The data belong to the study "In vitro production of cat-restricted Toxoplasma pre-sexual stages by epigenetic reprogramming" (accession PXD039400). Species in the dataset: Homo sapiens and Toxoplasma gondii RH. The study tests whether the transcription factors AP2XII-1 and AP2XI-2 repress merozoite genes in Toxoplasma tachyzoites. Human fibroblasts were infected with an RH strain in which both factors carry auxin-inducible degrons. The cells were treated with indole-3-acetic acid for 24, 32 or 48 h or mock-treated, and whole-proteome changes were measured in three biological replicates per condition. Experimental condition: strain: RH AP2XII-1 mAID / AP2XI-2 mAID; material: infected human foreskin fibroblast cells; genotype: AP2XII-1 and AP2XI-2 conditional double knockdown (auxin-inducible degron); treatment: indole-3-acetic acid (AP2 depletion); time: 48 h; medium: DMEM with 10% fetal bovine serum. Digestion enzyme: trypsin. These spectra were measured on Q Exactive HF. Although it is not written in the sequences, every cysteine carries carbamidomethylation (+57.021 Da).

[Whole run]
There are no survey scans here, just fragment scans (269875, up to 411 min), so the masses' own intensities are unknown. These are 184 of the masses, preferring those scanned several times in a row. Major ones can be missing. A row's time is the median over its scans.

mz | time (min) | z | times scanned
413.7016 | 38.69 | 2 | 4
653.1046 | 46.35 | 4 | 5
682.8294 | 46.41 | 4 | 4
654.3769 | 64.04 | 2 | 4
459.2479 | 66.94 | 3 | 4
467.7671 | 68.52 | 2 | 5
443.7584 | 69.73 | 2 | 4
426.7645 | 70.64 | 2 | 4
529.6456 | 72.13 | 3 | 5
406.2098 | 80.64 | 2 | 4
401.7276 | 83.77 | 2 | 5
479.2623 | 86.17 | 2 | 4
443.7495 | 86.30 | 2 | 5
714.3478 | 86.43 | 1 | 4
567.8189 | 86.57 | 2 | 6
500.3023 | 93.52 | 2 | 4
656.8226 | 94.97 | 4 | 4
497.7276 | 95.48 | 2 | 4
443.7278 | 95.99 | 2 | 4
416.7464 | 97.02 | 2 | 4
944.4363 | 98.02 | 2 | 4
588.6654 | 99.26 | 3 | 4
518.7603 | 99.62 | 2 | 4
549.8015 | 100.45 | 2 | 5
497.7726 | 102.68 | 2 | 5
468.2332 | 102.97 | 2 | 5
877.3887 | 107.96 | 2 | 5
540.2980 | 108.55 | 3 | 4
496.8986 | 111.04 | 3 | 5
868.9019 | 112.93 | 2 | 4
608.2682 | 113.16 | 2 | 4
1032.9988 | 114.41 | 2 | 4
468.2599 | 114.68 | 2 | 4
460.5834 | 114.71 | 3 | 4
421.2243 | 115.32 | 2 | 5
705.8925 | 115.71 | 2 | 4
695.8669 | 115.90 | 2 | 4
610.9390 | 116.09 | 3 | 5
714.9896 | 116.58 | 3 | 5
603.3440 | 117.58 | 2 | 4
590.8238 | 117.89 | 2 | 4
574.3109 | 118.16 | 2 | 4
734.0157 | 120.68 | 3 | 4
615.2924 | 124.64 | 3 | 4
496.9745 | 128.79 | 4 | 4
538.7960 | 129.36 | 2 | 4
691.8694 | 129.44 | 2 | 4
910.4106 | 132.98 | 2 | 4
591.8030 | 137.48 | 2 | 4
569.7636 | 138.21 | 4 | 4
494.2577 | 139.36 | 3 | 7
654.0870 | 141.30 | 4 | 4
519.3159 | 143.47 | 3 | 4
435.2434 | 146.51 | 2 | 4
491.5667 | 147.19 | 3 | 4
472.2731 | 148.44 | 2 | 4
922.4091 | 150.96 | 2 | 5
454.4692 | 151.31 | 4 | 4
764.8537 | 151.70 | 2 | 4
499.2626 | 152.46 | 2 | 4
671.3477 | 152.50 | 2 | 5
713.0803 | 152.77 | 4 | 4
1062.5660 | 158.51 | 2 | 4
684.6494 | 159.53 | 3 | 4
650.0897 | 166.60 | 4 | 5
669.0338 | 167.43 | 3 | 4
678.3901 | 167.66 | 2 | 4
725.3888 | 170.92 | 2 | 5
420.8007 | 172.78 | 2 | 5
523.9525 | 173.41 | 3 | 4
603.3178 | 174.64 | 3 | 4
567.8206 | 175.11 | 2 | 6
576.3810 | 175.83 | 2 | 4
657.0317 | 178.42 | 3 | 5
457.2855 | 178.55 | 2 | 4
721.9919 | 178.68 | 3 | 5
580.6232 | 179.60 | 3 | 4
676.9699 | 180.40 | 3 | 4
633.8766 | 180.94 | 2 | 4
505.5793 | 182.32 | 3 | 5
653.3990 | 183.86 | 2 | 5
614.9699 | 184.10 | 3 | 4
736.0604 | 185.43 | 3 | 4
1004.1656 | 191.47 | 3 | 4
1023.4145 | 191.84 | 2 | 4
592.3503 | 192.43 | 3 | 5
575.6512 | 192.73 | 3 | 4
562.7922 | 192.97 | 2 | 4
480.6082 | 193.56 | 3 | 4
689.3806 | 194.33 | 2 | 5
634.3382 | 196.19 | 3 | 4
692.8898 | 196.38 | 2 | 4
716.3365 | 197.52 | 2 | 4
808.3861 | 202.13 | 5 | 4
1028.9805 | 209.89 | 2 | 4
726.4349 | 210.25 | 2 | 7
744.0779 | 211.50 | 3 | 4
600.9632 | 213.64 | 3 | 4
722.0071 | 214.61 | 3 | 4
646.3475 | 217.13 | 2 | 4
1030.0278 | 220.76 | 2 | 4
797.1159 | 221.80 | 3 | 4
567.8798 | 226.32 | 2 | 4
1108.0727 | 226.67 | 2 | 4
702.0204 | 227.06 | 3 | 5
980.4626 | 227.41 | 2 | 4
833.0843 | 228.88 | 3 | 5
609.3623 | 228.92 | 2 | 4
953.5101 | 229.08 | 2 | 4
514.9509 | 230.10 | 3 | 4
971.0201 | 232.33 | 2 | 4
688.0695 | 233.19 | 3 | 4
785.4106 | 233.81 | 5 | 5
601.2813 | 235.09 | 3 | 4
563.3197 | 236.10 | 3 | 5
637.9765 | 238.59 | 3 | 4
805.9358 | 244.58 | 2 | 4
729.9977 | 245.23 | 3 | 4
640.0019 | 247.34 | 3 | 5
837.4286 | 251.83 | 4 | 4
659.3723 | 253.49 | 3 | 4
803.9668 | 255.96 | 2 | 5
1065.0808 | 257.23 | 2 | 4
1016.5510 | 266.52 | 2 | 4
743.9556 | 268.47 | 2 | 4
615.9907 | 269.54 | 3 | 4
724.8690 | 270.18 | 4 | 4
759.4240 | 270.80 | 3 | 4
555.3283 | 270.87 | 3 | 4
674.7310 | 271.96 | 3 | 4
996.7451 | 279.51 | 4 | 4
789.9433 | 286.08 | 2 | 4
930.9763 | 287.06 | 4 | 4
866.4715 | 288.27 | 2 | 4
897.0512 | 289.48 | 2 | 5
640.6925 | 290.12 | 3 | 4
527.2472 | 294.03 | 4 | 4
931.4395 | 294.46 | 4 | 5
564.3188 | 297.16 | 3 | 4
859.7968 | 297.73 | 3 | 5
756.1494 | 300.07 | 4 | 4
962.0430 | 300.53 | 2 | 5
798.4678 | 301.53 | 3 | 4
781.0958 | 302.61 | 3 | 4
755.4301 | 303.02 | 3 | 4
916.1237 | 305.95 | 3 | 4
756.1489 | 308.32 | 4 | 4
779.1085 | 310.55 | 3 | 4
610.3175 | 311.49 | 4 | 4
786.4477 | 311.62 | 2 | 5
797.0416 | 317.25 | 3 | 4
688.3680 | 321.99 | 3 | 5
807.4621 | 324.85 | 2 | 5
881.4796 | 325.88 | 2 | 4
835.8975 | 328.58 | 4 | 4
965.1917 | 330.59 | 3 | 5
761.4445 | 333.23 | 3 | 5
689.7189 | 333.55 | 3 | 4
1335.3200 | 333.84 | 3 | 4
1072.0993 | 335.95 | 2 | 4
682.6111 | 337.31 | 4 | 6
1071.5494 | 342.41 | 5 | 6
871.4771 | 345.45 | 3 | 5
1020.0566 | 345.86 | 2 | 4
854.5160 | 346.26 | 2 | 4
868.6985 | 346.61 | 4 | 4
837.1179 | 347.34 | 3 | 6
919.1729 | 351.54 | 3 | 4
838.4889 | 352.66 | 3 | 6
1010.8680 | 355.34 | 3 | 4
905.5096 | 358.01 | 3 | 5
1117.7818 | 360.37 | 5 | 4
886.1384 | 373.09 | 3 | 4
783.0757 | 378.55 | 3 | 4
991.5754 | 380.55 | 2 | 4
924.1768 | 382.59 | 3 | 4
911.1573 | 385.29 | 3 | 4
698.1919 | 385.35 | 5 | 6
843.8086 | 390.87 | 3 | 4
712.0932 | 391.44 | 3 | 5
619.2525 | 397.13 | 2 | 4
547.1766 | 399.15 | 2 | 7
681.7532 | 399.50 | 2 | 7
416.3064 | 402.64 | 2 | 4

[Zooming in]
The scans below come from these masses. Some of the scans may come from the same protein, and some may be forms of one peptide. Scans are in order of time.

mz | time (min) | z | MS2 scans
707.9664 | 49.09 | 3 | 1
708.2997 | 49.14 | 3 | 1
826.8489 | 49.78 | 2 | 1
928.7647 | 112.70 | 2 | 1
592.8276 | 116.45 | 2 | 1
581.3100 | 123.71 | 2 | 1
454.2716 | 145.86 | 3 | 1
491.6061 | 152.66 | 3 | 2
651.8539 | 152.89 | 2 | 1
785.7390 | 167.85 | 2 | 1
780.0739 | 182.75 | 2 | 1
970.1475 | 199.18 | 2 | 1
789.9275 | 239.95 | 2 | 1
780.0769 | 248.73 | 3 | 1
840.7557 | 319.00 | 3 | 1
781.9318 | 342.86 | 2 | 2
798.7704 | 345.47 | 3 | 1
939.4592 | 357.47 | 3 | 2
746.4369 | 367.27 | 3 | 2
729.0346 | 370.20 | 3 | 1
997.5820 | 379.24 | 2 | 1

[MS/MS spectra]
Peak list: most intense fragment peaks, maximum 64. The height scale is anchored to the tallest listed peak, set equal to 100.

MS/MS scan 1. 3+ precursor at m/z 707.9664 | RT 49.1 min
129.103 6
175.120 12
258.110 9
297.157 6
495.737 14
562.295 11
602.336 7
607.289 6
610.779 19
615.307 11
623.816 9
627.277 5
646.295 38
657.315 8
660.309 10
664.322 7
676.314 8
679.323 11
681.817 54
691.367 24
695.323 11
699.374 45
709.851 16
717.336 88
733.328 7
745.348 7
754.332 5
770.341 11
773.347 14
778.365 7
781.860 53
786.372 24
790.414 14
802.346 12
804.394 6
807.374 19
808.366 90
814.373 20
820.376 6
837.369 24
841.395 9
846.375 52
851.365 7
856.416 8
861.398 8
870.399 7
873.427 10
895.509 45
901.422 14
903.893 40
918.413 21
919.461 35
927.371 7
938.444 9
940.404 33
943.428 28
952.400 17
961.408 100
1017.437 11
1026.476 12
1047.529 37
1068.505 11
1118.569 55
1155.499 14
Identified fragments:
y1 +R 175.120
y5 602.336
y7 +SD 804.394
y9++ +GE 495.737
y11++ +TE 610.779
y12++ +A 646.295
y13++ +A 681.817
y14++ +A 717.336
y15++ +E 781.860
y16++ +E 846.375
y17++ +D 903.893
y18++ +D 961.408
y15-NH3++ 773.347
y16-H2O++ 837.369
y18-H2O++ 952.400
Leading candidate: AEDDEEAAATEGESDVRGDR, 99%
From: Non-specific serine/threonine protein kinase (TGRH88_082760, A0A7J6K7J5, Toxoplasma gondii)

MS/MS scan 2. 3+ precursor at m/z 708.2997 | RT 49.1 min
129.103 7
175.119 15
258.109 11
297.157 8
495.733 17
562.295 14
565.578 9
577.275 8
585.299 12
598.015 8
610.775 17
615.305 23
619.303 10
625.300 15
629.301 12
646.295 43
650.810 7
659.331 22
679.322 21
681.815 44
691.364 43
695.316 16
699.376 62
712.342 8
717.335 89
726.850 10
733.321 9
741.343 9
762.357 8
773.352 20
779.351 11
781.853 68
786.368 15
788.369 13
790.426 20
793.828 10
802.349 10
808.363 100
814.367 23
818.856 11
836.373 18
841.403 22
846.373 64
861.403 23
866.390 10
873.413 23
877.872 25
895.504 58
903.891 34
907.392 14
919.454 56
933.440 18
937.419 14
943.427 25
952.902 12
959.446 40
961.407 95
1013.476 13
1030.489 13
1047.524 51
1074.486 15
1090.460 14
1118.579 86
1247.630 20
Identified fragments:
y1 +R 175.119
y8 933.440
y9++ +G 495.733
y11++ +TE 610.775
y12++ +A 646.295
y13++ +A 681.815
y14++ +A 717.335
y15++ +E 781.853
y16++ +E 846.373
y17++ +D 903.891
y18++ +D 961.407
y15-NH3++ 773.352
y18-NH3++ 952.902
Leading candidate: AEDDEEAAATEGESDVRGDR picked at isotope +1, 99%
From: Non-specific serine/threonine protein kinase (TGRH88_082760, A0A7J6K7J5, Toxoplasma gondii)

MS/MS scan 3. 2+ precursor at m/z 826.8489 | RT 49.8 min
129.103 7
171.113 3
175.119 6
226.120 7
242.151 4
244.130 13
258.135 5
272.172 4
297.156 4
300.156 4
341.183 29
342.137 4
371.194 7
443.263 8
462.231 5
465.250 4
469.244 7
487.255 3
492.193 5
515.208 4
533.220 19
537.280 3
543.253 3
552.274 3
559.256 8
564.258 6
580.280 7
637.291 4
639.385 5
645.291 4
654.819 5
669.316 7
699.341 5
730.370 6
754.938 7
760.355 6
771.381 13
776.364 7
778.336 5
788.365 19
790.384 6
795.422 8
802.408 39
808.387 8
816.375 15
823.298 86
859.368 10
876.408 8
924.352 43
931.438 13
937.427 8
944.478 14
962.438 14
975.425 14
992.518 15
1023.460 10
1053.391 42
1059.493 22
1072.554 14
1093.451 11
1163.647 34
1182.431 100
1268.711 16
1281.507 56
Identified fragments:
y1 +R 175.119
y6 823.298
y7 +T 924.352
y8 +E 1053.391
y9 +E 1182.431
y10 +V 1281.507
b2 +AV 171.113
b3 +A 242.151
b4 +E 371.194
VAE internal 300.156
Leading candidate: AVAEVEETPCCACR picked at isotope +1, 99%
From: Non-specific serine/threonine protein kinase (TGRH88_082760, A0A7J6K7J5, Toxoplasma gondii)

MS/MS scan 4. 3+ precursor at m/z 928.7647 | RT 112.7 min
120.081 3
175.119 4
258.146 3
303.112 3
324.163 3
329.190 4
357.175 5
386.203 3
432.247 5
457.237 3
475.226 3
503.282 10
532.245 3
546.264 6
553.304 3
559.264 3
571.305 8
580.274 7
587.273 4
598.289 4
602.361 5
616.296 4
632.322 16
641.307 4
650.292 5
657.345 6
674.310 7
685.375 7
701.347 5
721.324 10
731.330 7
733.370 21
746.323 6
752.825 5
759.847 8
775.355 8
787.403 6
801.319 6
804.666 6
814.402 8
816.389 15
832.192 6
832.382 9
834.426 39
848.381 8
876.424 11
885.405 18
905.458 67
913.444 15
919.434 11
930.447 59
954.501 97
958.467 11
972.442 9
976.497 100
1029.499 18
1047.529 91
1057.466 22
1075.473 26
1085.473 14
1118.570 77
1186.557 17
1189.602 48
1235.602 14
Identified fragments:
y4 432.247
y5 +A 503.282
y6 +E 632.322
y7 +T 733.370
y8 +T 834.426
y9 +A 905.458
y10 +A 976.497
y11 +A 1047.529
y12 +A 1118.570
y13 +A 1189.602
b4 386.203
b6 +TE 616.296
y10-H2O 958.467
y18-H2O++ 816.389
y23-NH3++ 1075.473
b6-H2O 598.289
b15-H2O++ 752.825
KE internal 258.146
ACA internal 303.112
AGEV internal 357.175
Leading candidate: GKEATEETSAEASACAAAAAATTEAGEVK picked at isotope +2, 90%
From: Non-specific serine/threonine protein kinase (TGRH88_082760, A0A7J6K7J5, Toxoplasma gondii)

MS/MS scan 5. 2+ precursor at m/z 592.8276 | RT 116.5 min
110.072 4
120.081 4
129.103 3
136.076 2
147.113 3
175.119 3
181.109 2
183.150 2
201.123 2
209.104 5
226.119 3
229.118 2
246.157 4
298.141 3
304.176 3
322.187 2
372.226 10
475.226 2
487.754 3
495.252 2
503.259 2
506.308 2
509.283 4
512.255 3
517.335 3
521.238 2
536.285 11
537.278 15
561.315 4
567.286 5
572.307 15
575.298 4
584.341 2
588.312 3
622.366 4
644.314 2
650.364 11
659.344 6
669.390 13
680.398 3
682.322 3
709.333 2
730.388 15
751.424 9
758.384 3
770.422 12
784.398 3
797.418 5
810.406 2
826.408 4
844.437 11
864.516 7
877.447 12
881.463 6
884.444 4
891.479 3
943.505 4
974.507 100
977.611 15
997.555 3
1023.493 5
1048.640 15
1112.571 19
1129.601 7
Identified fragments:
y1 +R 175.119
y2 +A 246.157
y4 +ND 475.226
y5 +L 588.312
y6 +A 659.344
y7 +A 730.388
y8 +F 877.447
y9 +P 974.507
y9++ 487.754
y10++ +P 536.285
a2 183.150
immonium F 120.081
Leading candidate: LPPFAALNDAR, 99%
From: Non-specific serine/threonine protein kinase (TGRH88_082760, A0A7J6K7J5, Toxoplasma gondii)

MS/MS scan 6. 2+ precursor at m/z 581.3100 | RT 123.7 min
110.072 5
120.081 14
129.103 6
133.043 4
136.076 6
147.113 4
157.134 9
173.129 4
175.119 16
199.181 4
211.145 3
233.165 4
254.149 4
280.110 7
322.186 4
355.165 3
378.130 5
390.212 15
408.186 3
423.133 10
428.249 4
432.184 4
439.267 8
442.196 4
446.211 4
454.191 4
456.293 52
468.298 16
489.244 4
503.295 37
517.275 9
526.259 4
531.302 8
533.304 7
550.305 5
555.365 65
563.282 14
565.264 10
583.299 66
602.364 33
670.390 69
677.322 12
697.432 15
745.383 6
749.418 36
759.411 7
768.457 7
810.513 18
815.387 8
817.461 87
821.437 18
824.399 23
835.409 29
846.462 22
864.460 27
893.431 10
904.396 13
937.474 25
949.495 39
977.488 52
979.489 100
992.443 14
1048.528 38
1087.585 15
Identified fragments:
y1 +R 175.119
y4 +PLA 456.293
y5 +V 555.365
y6 +D 670.390
y7 +F 817.461
y8 +C 977.488
y8++ 489.244
y9 +A 1048.528
y4-NH3 439.267
a2 157.134
CFD internal 423.133
immonium F 120.081
immonium C(cam) 133.043
Leading candidate: LACFDVPLAR, 99%
From: Non-specific serine/threonine protein kinase (TGRH88_082760, A0A7J6K7J5, Toxoplasma gondii)
Likely co-fragmented peptide: ALDDFVLGSAR (2+, m/z 582.31): y4 390.212, y5 503.295, y6 602.364, y8 864.460, y9 979.489

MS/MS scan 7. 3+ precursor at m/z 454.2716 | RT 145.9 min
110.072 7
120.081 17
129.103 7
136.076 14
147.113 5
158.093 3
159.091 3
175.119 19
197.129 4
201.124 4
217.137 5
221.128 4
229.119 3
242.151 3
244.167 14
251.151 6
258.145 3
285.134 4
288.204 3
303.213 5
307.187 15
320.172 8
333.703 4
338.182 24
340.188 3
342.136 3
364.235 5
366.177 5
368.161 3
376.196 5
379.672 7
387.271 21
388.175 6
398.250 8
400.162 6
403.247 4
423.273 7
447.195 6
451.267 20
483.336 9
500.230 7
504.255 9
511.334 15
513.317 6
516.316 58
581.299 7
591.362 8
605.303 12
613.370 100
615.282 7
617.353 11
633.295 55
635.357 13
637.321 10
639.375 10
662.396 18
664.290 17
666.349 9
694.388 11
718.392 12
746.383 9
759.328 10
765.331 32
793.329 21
Identified fragments:
y1 +R 175.119
y3 +IV 387.271
y4 +E 516.316
y5 +P 613.370
y5++ 307.187
b2 +IS 201.124
b3 +H 338.182
b4 +L 451.267
b6 +PS 635.357
y1-NH3 158.093
b3-H2O 320.172
a4 423.273
LPE internal 340.188
immonium H 110.072
Leading candidate: ISHLPSLPEIVR, 99%
From: Non-specific serine/threonine protein kinase (TGRH88_082760, A0A7J6K7J5, Toxoplasma gondii)

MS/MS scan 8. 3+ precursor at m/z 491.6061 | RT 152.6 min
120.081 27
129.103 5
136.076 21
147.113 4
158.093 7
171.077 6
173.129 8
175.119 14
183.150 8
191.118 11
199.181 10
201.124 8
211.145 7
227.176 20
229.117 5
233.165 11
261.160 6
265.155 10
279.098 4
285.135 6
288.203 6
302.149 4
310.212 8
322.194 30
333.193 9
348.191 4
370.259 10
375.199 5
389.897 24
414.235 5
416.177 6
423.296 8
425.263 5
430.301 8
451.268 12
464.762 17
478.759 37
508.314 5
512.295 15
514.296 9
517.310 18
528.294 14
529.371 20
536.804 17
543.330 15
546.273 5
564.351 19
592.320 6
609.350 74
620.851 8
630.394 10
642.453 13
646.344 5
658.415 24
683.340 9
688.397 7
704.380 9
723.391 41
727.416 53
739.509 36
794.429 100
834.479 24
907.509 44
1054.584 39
Identified fragments:
y1 +R 175.119
y2 +L 288.203
y3 +H 425.263
y4 +S 512.295
y5 +P 609.350
y6 +N 723.391
y7 +A 794.429
y8 +L 907.509
y9 +F 1054.584
y1-NH3 158.093
y5-NH3 592.320
b3-H2O 302.149
a2 191.118
FTV internal 348.191
immonium F 120.081
Leading candidate: AFTVFLANPSHLR, 99%
From: Non-specific serine/threonine protein kinase (TGRH88_082760, A0A7J6K7J5, Toxoplasma gondii)

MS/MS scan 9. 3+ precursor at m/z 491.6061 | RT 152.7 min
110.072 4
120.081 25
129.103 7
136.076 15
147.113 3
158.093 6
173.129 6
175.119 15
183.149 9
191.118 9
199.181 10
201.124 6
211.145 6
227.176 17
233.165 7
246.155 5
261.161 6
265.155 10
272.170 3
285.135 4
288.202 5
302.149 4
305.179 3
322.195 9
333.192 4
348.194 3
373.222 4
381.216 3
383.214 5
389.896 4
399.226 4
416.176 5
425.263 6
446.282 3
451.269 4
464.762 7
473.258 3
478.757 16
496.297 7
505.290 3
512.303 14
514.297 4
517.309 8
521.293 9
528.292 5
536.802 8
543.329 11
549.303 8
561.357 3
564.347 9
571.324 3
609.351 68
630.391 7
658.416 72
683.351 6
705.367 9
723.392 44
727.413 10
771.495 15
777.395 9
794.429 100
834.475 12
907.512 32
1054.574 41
Same precursor as scan 8 and at about the same time. Shared peaks include scan 8's y2, y3, y4, y5, y6, y7, y8 and y9.
Identified fragments:
y1 +R 175.119
y2 +L 288.202
y3 +H 425.263
y4 +S 512.303
y5 +P 609.351
y5++ 305.179
y6 +N 723.392
y7 +A 794.429
y8 +L 907.512
y9 +F 1054.574
y1-NH3 158.093
y7-NH3 777.395
b3-H2O 302.149
a2 191.118
TV-CO internal 173.129
TV internal 201.124
FL-CO internal 233.165
FL internal 261.161
FTV internal 348.194
immonium H 110.072
immonium F 120.081
Leading candidate: AFTVFLANPSHLR, 99%
From: Non-specific serine/threonine protein kinase (TGRH88_082760, A0A7J6K7J5, Toxoplasma gondii)

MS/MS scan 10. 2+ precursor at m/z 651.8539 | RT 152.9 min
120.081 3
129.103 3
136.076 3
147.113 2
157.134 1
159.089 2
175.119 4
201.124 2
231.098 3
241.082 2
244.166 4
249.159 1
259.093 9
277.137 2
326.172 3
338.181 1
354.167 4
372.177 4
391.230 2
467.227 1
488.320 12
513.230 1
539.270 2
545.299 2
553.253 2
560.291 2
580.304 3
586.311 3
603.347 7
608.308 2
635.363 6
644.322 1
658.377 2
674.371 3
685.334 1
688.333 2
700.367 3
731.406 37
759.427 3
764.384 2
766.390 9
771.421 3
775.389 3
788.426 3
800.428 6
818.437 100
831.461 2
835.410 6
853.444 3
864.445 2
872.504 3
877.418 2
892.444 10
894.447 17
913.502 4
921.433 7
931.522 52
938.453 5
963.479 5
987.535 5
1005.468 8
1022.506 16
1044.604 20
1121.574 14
Identified fragments:
y1 +R 175.119
y4 +SLL 488.320
y5 +D 603.347
y7 +GA 731.406
y8 +S 818.437
y9 +L 931.522
y10 +L 1044.604
b2 +EE 259.093
b3 +L 372.177
y8-H2O 800.428
b2-H2O 241.082
b3-H2O 354.167
a2 231.098
LS internal 201.124
Leading candidate: EELLSGADSLLR, 99%
From: Non-specific serine/threonine protein kinase (TGRH88_082760, A0A7J6K7J5, Toxoplasma gondii)

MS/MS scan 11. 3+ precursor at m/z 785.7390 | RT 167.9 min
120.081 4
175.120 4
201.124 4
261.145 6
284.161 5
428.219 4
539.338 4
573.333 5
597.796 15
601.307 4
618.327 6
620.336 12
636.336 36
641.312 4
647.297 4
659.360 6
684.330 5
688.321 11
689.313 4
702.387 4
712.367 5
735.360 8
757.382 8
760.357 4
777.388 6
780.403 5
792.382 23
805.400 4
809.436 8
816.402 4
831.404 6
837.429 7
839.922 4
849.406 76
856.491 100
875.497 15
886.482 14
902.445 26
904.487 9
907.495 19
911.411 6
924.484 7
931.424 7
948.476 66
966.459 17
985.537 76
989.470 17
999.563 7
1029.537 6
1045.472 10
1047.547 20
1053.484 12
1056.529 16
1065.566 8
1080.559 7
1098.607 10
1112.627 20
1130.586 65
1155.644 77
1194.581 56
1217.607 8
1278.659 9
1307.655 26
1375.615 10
Identified fragments:
y1 +R 175.120
y6 620.336
y7 +D 735.360
y8 +G 792.382
y9 +G 849.406
y10 +V 948.476
y11 +V 1047.547
b7 780.403
b8 +G 837.429
b11 +LED 1194.581
b11++ 597.796
b12 +I 1307.655
y9-H2O 831.404
y11-H2O 1029.537
b11-CH4SO 1130.586
a8 809.436
Leading candidate: VM(+15.99)VHPTVGLEDIVVGGDASSLSR picked at isotope +1, 85%; or something unlisted, 15%
From: Non-specific serine/threonine protein kinase (TGRH88_082760, A0A7J6K7J5, Toxoplasma gondii)

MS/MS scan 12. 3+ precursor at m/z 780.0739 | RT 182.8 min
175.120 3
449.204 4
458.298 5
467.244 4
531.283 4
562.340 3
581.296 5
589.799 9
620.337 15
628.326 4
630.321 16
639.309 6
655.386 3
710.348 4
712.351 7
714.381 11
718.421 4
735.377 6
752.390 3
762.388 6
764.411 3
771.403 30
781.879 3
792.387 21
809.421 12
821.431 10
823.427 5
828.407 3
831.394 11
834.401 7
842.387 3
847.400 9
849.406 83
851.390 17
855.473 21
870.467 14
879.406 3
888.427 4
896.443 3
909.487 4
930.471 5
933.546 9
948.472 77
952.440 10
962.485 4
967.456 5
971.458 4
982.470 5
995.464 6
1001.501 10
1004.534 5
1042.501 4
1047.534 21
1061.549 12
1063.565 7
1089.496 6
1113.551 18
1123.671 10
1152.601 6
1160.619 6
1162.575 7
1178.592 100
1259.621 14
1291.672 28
Identified fragments:
y1 +R 175.120
y6 620.337
y8 +GD 792.387
y9 +G 849.406
y10 +V 948.472
y11 +V 1047.534
y12 +I 1160.619
b4 467.244
b7 +PTV 764.411
b8 +G 821.431
b10 +LE 1063.565
b11 +D 1178.592
b11++ 589.799
b12 +I 1291.672
y5-H2O 531.283
y9-H2O 831.394
y10-H2O 930.471
Leading candidate: VMVHPTVGLEDIVVGGDASSLSR, 99%
From: Non-specific serine/threonine protein kinase (TGRH88_082760, A0A7J6K7J5, Toxoplasma gondii)

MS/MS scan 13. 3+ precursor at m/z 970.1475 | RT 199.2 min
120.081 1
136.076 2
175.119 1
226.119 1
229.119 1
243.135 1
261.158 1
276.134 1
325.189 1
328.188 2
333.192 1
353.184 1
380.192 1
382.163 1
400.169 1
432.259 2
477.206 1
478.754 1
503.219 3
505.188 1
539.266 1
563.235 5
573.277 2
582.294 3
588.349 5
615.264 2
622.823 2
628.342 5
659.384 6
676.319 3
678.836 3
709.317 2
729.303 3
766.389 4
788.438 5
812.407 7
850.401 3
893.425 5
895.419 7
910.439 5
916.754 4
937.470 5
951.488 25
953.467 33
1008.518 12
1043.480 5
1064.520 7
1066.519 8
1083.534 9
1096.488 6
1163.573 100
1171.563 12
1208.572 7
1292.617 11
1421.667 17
Identified fragments:
y1 +R 175.119
y3 +AS 333.192
y4 +V 432.259
y6 +GV 588.349
y7 +A 659.384
y8 +E 788.438
y9 +Y 951.488
y10 +D 1066.519
y11 +P 1163.573
y11++ 582.294
y12 +E 1292.617
y13 +E 1421.667
y11-H2O++ 573.277
b4-NH3 353.184
b6-H2O 628.342
b7-NH3 766.389
b9-NH3 1008.518
b10-NH3 1171.563
b12-NH3++ 678.836
EL internal 243.135
LHE internal 380.192
immonium Y 136.076
Leading candidate: QAAVYLHELYGQLEEPDYEAGVVASR picked at isotope +1, 90%
From: Non-specific serine/threonine protein kinase (TGRH88_082760, A0A7J6K7J5, Toxoplasma gondii)

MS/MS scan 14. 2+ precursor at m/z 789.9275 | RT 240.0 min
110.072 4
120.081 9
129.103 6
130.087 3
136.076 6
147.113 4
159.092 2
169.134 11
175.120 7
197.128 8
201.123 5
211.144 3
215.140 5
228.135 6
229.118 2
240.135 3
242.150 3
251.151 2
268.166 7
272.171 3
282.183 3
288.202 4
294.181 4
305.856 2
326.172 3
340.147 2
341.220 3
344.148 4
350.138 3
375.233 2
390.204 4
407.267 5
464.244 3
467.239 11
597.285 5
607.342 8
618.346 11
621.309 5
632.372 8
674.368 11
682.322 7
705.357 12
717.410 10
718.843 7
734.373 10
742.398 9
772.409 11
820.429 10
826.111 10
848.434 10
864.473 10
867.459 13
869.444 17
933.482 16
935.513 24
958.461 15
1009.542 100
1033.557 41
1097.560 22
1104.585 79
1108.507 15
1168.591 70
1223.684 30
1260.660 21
Identified fragments:
y1 +K 147.113
y2 +F 294.181
y3 +L 407.267
y5 +AE 607.342
y7 +M(+15.99)L 867.459
y9 +TE 1097.560
y10 +A 1168.591
b2 +LT 215.140
y1-H2O 129.103
y1-NH3 130.087
y9-CH4SO 1033.557
b2-H2O 197.128
immonium F 120.081
Leading candidate: LTPVATEM(+15.99)LAELFK, 99%
From: Non-specific serine/threonine protein kinase (TGRH88_082760, A0A7J6K7J5, Toxoplasma gondii)

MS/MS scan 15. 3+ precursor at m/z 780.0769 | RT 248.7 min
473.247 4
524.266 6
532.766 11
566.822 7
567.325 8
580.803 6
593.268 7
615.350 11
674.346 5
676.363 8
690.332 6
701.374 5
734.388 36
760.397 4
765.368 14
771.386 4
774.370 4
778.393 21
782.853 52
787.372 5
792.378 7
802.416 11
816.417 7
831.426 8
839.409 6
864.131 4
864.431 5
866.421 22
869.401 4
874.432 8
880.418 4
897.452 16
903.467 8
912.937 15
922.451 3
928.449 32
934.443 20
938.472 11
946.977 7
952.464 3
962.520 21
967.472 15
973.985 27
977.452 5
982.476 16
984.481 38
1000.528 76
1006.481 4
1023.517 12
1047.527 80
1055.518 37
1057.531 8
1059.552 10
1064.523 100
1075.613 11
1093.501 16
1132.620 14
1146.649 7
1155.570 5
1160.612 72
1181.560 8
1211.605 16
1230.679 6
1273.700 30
Identified fragments:
y7 866.421
y8 +T 967.472
y9 +P 1064.523
y9++ 532.766
b5 593.268
b7 +PP 787.372
b8 +F 934.443
b9 +L 1047.527
b9++ 524.266
b10 +L 1160.612
b11 +L 1273.700
y6-CH4SO 701.374
y8-CH4SO 903.467
y9-CH4SO 1000.528
a10 1132.620
Leading candidate: TEHPQPPFLLLPTTGCLM(+15.99)IR picked at isotope +1, 85%; or something unlisted, 15%
From: Arsenite-resistance protein 2 (BN1205_014150, A0A125YPX7, Toxoplasma gondii)

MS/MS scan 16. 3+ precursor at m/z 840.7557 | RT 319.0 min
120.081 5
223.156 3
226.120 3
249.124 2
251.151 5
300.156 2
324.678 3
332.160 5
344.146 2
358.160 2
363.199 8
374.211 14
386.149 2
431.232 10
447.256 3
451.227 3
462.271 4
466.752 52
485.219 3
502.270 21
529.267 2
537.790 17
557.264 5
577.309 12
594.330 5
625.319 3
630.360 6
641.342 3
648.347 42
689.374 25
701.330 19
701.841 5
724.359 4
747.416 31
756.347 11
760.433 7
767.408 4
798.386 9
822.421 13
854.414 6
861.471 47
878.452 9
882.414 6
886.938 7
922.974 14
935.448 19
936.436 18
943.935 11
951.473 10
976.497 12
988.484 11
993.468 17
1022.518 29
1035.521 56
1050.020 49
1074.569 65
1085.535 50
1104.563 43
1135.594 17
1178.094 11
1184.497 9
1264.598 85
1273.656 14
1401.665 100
Identified fragments:
y4 447.256
y7 +EFV 822.421
y8 +E 951.473
y9 +A 1022.518
y10 +L 1135.594
y16++ 922.974
y18++ +PQ 1035.521
b4 451.227
b3-H2O 332.160
immonium F 120.081
Leading candidate: TTFTPQCVALEHLAEEFVTQAK, 80%; or something unlisted, 20%
From: Non-specific serine/threonine protein kinase (TGRH88_082760, A0A7J6K7J5, Toxoplasma gondii), if the peptide is right

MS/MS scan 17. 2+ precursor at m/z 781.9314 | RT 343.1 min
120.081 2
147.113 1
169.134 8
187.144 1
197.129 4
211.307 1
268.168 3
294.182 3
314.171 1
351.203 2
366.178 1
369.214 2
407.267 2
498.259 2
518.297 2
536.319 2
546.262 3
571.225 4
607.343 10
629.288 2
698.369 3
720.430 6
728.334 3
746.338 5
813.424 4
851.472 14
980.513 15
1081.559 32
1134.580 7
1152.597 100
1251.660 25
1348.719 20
Compared with scan 14, the neutral mass is about 15.99 Da lighter. The peaks in common include that scan's y1, y2, y3 and y5. Shifted by that mass: that scan's y7 to 851.472, y9 to 1081.559, y10 to 1152.597.
Identified fragments:
y1 +K 147.113
y2 +F 294.182
y3 +L 407.267
y5 +AE 607.343
y6 +L 720.430
y7 +M 851.472
y8 +E 980.513
y9 +T 1081.559
y10 +A 1152.597
y11 +V 1251.660
y12 +P 1348.719
y4-H2O 518.297
y10-H2O 1134.580
b2-H2O 197.129
a2 187.144
PVA internal 268.168
LAE internal 314.171
TPVA internal 369.214
PVATE internal 498.259
immonium F 120.081
Leading candidate: LTPVATEMLAELFK, 99%
From: Non-specific serine/threonine protein kinase (TGRH88_082760, A0A7J6K7J5, Toxoplasma gondii)

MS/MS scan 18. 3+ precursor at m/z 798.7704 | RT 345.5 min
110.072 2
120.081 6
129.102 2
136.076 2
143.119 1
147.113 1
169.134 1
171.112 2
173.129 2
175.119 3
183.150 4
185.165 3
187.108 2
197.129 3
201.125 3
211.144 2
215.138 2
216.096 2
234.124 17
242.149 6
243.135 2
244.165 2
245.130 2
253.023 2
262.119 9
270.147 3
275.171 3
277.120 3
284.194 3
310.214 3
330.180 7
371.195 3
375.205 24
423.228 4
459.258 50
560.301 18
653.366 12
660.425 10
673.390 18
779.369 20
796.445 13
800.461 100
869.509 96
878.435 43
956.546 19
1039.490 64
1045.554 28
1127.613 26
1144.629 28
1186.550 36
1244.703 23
Identified fragments:
y1 +K 147.113
y2 +Q 275.171
y4 +PS 459.258
y5 +T 560.301
y6 +L 673.390
y8 +PV 869.509
y9 +S 956.546
y11 +TS 1144.629
b2 +NF 262.119
b3 +I 375.205
y1-H2O 129.102
y11-NH3 1127.613
a2 234.124
PV-CO internal 169.134
SI-CO internal 173.129
PV internal 197.129
SI internal 201.125
LT internal 215.138
IQ internal 242.149
PVL internal 310.214
SSPV internal 371.195
immonium F 120.081
Leading candidate: NFIFSIIQSTVTSSPVLTPSQK, 90%
From: Non-specific serine/threonine protein kinase (TGRH88_082760, A0A7J6K7J5, Toxoplasma gondii)

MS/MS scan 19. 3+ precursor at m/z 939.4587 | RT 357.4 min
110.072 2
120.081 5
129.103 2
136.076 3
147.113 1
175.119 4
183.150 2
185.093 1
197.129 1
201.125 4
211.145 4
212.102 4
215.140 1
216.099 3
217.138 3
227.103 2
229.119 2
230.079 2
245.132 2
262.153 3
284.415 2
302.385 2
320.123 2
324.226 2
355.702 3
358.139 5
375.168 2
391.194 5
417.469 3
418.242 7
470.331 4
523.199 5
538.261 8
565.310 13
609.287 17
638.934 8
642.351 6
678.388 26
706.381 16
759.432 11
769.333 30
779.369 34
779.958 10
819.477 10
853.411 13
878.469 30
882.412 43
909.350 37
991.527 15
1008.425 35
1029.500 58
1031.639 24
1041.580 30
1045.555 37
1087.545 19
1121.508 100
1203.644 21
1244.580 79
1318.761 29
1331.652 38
Identified fragments:
y1 +R 175.119
y3 +SE 391.194
y4 +F 538.261
y6 +CA 769.333
y7 +L 882.412
y8 +F 1029.500
y10 +NT 1244.580
y18++ 1087.545
b7 909.350
b8 +V 1008.425
b9 +L 1121.508
b11 +PL 1331.652
LP-CO internal 183.150
EV-CO internal 201.125
LP internal 211.145
NT internal 216.099
EV internal 229.119
LPL internal 324.226
immonium H 110.072
immonium F 120.081
immonium Y 136.076
Leading candidate: TFACYHEVLPLLQNTFLCAFSER, 99%
From: Non-specific serine/threonine protein kinase (TGRH88_082760, A0A7J6K7J5, Toxoplasma gondii)

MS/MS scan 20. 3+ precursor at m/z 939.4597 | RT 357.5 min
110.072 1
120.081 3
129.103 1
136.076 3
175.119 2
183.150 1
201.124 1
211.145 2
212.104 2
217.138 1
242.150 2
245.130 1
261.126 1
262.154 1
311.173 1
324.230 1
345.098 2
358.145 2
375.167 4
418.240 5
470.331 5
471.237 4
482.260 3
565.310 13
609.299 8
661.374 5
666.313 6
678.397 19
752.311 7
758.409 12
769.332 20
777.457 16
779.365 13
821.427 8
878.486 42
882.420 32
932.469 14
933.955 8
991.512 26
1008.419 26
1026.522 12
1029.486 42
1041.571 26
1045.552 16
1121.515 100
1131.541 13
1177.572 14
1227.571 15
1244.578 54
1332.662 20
Same precursor as scan 19 and at about the same time. Recurring here: scan 19's b8, b9, y1, y6, y7, y8 and y10.
Identified fragments:
y1 +R 175.119
y5 609.299
y6 +C 769.332
y7 +L 882.420
y8 +F 1029.486
y10 +NT 1244.578
b8 1008.419
b9 +L 1121.515
y4-NH3++ 261.126
y6-NH3 752.311
b19-NH3++ 1131.541
LP-CO internal 183.150
LP internal 211.145
LQ internal 242.150
LPL internal 324.230
immonium H 110.072
immonium F 120.081
immonium Y 136.076
Leading candidate: TFACYHEVLPLLQNTFLCAFSER, 90%
From: Non-specific serine/threonine protein kinase (TGRH88_082760, A0A7J6K7J5, Toxoplasma gondii)

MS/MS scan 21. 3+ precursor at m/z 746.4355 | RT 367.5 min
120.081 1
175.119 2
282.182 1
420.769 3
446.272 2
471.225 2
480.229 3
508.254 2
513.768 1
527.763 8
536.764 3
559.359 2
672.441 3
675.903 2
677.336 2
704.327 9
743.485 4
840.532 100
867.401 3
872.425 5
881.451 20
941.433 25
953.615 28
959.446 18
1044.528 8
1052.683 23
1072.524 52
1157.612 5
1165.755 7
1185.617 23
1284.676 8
Identified fragments:
y1 +R 175.119
y4 +ALS 446.272
y5 +L 559.359
y6 +L 672.441
y7 +A 743.485
y8 +P 840.532
y8++ 420.769
y9 +L 953.615
y10 +V 1052.683
y11 +L 1165.755
b6 704.327
b8 +PA 872.425
b9 +S 959.446
b9++ 480.229
b10 +L 1072.524
b10++ 536.764
b11 +L 1185.617
b12 +V 1284.676
b9-H2O 941.433
b9-H2O++ 471.225
b10-H2O++ 527.763
a10 1044.528
a11 1157.612
LPA internal 282.182
Leading candidate: SREETTPASLLVLPALLALSR, 99%
From: Non-specific serine/threonine protein kinase (TGRH88_082760, A0A7J6K7J5, Toxoplasma gondii)

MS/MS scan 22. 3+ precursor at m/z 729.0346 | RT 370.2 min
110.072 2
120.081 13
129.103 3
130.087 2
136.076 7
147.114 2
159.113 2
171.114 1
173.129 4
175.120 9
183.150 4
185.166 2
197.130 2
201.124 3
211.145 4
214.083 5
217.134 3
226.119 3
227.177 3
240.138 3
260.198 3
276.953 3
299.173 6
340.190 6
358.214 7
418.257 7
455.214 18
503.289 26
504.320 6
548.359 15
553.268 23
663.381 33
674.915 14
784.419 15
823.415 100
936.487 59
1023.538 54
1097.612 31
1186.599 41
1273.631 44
Identified fragments:
y1 +R 175.120
y4 +LFL 548.359
y5 +D 663.381
y6 +C 823.415
y7 +L 936.487
y8 +S 1023.538
y9 +Y 1186.599
y10 +S 1273.631
b3-H2O 214.083
SL-CO internal 173.129
LP-CO internal 183.150
SL internal 201.124
LP internal 211.145
PLE internal 340.190
PLED internal 455.214
immonium F 120.081
immonium Y 136.076
Leading candidate: GSSLPLEDISYSLCDLFLR, 90%
From: Non-specific serine/threonine protein kinase (TGRH88_082760, A0A7J6K7J5, Toxoplasma gondii)

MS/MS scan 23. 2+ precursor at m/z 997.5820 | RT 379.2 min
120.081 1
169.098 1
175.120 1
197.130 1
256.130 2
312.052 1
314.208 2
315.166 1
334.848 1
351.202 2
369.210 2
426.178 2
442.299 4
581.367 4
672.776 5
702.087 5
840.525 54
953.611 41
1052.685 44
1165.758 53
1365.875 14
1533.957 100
Relative to scan 21, the neutral mass is about 243.14 Da lighter. Shared peaks include that scan's y1, y8, y9, y10 and y11.
Identified fragments:
y1 +R 175.120
y8 840.525
y9 +L 953.611
y10 +V 1052.685
y11 +L 1165.758
y13 +SL 1365.875
y15 +PA 1533.957
PAS internal 256.130
SLL internal 314.208
PASL internal 369.210
PASLLV internal 581.367
Leading candidate: EETTPASLLVLPALLALSR, 90%
From: Non-specific serine/threonine protein kinase (TGRH88_082760, A0A7J6K7J5, Toxoplasma gondii)

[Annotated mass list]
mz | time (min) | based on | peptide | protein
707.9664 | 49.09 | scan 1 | AEDDEEAAATEGESDVRGDR | Non-specific serine/threonine protein kinase (A0A7J6K7J5)
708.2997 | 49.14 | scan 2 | AEDDEEAAATEGESDVRGDR picked at isotope +1 | Non-specific serine/threonine protein kinase (A0A7J6K7J5)
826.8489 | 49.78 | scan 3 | AVAEVEETPCCACR picked at isotope +1 | Non-specific serine/threonine protein kinase (A0A7J6K7J5)
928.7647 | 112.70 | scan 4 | GKEATEETSAEASACAAAAAATTEAGEVK picked at isotope +2 | Non-specific serine/threonine protein kinase (A0A7J6K7J5)
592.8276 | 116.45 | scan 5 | LPPFAALNDAR | Non-specific serine/threonine protein kinase (A0A7J6K7J5)
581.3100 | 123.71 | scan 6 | LACFDVPLAR | Non-specific serine/threonine protein kinase (A0A7J6K7J5)
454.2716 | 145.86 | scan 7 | ISHLPSLPEIVR | Non-specific serine/threonine protein kinase (A0A7J6K7J5)
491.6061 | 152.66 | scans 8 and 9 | AFTVFLANPSHLR | Non-specific serine/threonine protein kinase (A0A7J6K7J5)
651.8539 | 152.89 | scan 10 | EELLSGADSLLR | Non-specific serine/threonine protein kinase (A0A7J6K7J5)
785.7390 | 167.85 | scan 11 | VM(+15.99)VHPTVGLEDIVVGGDASSLSR picked at isotope +1 | Non-specific serine/threonine protein kinase (A0A7J6K7J5)
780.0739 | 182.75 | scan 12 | VMVHPTVGLEDIVVGGDASSLSR | Non-specific serine/threonine protein kinase (A0A7J6K7J5)
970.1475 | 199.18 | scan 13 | QAAVYLHELYGQLEEPDYEAGVVASR picked at isotope +1 | Non-specific serine/threonine protein kinase (A0A7J6K7J5)
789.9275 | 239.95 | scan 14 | LTPVATEM(+15.99)LAELFK | Non-specific serine/threonine protein kinase (A0A7J6K7J5)
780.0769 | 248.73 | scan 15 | TEHPQPPFLLLPTTGCLM(+15.99)IR picked at isotope +1 | Arsenite-resistance protein 2 (A0A125YPX7)
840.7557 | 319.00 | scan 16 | TTFTPQCVALEHLAEEFVTQAK (uncertain) | Non-specific serine/threonine protein kinase (A0A7J6K7J5), if the peptide is right
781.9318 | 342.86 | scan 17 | LTPVATEMLAELFK | Non-specific serine/threonine protein kinase (A0A7J6K7J5)
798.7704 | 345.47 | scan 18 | NFIFSIIQSTVTSSPVLTPSQK | Non-specific serine/threonine protein kinase (A0A7J6K7J5)
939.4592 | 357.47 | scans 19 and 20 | TFACYHEVLPLLQNTFLCAFSER | Non-specific serine/threonine protein kinase (A0A7J6K7J5)
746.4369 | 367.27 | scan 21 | SREETTPASLLVLPALLALSR | Non-specific serine/threonine protein kinase (A0A7J6K7J5)
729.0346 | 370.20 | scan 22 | GSSLPLEDISYSLCDLFLR | Non-specific serine/threonine protein kinase (A0A7J6K7J5)
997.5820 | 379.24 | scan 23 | EETTPASLLVLPALLALSR | Non-specific serine/threonine protein kinase (A0A7J6K7J5)

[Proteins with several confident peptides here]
- Scans 1, 2, 3, 4, 5, 6, 7, 8, 9, 10, 11, 12, 13, 14, 17, 18, 19, 20, 21, 22 and 23: 16 peptides of Non-specific serine/threonine protein kinase (TGRH88_082760, A0A7J6K7J5, Toxoplasma gondii). These scans cover residues 5872-5885, 5908-5951, 5962-5975, 6146-6157, 6291-6300, 6402-6412, 6765-6777, 6843-6865, 6978-7003, 7238-7259, 7403-7414, 7762-7780, 8073-8092 and 8109-8137 of its 8429 residues. Scan 16 may belong here too.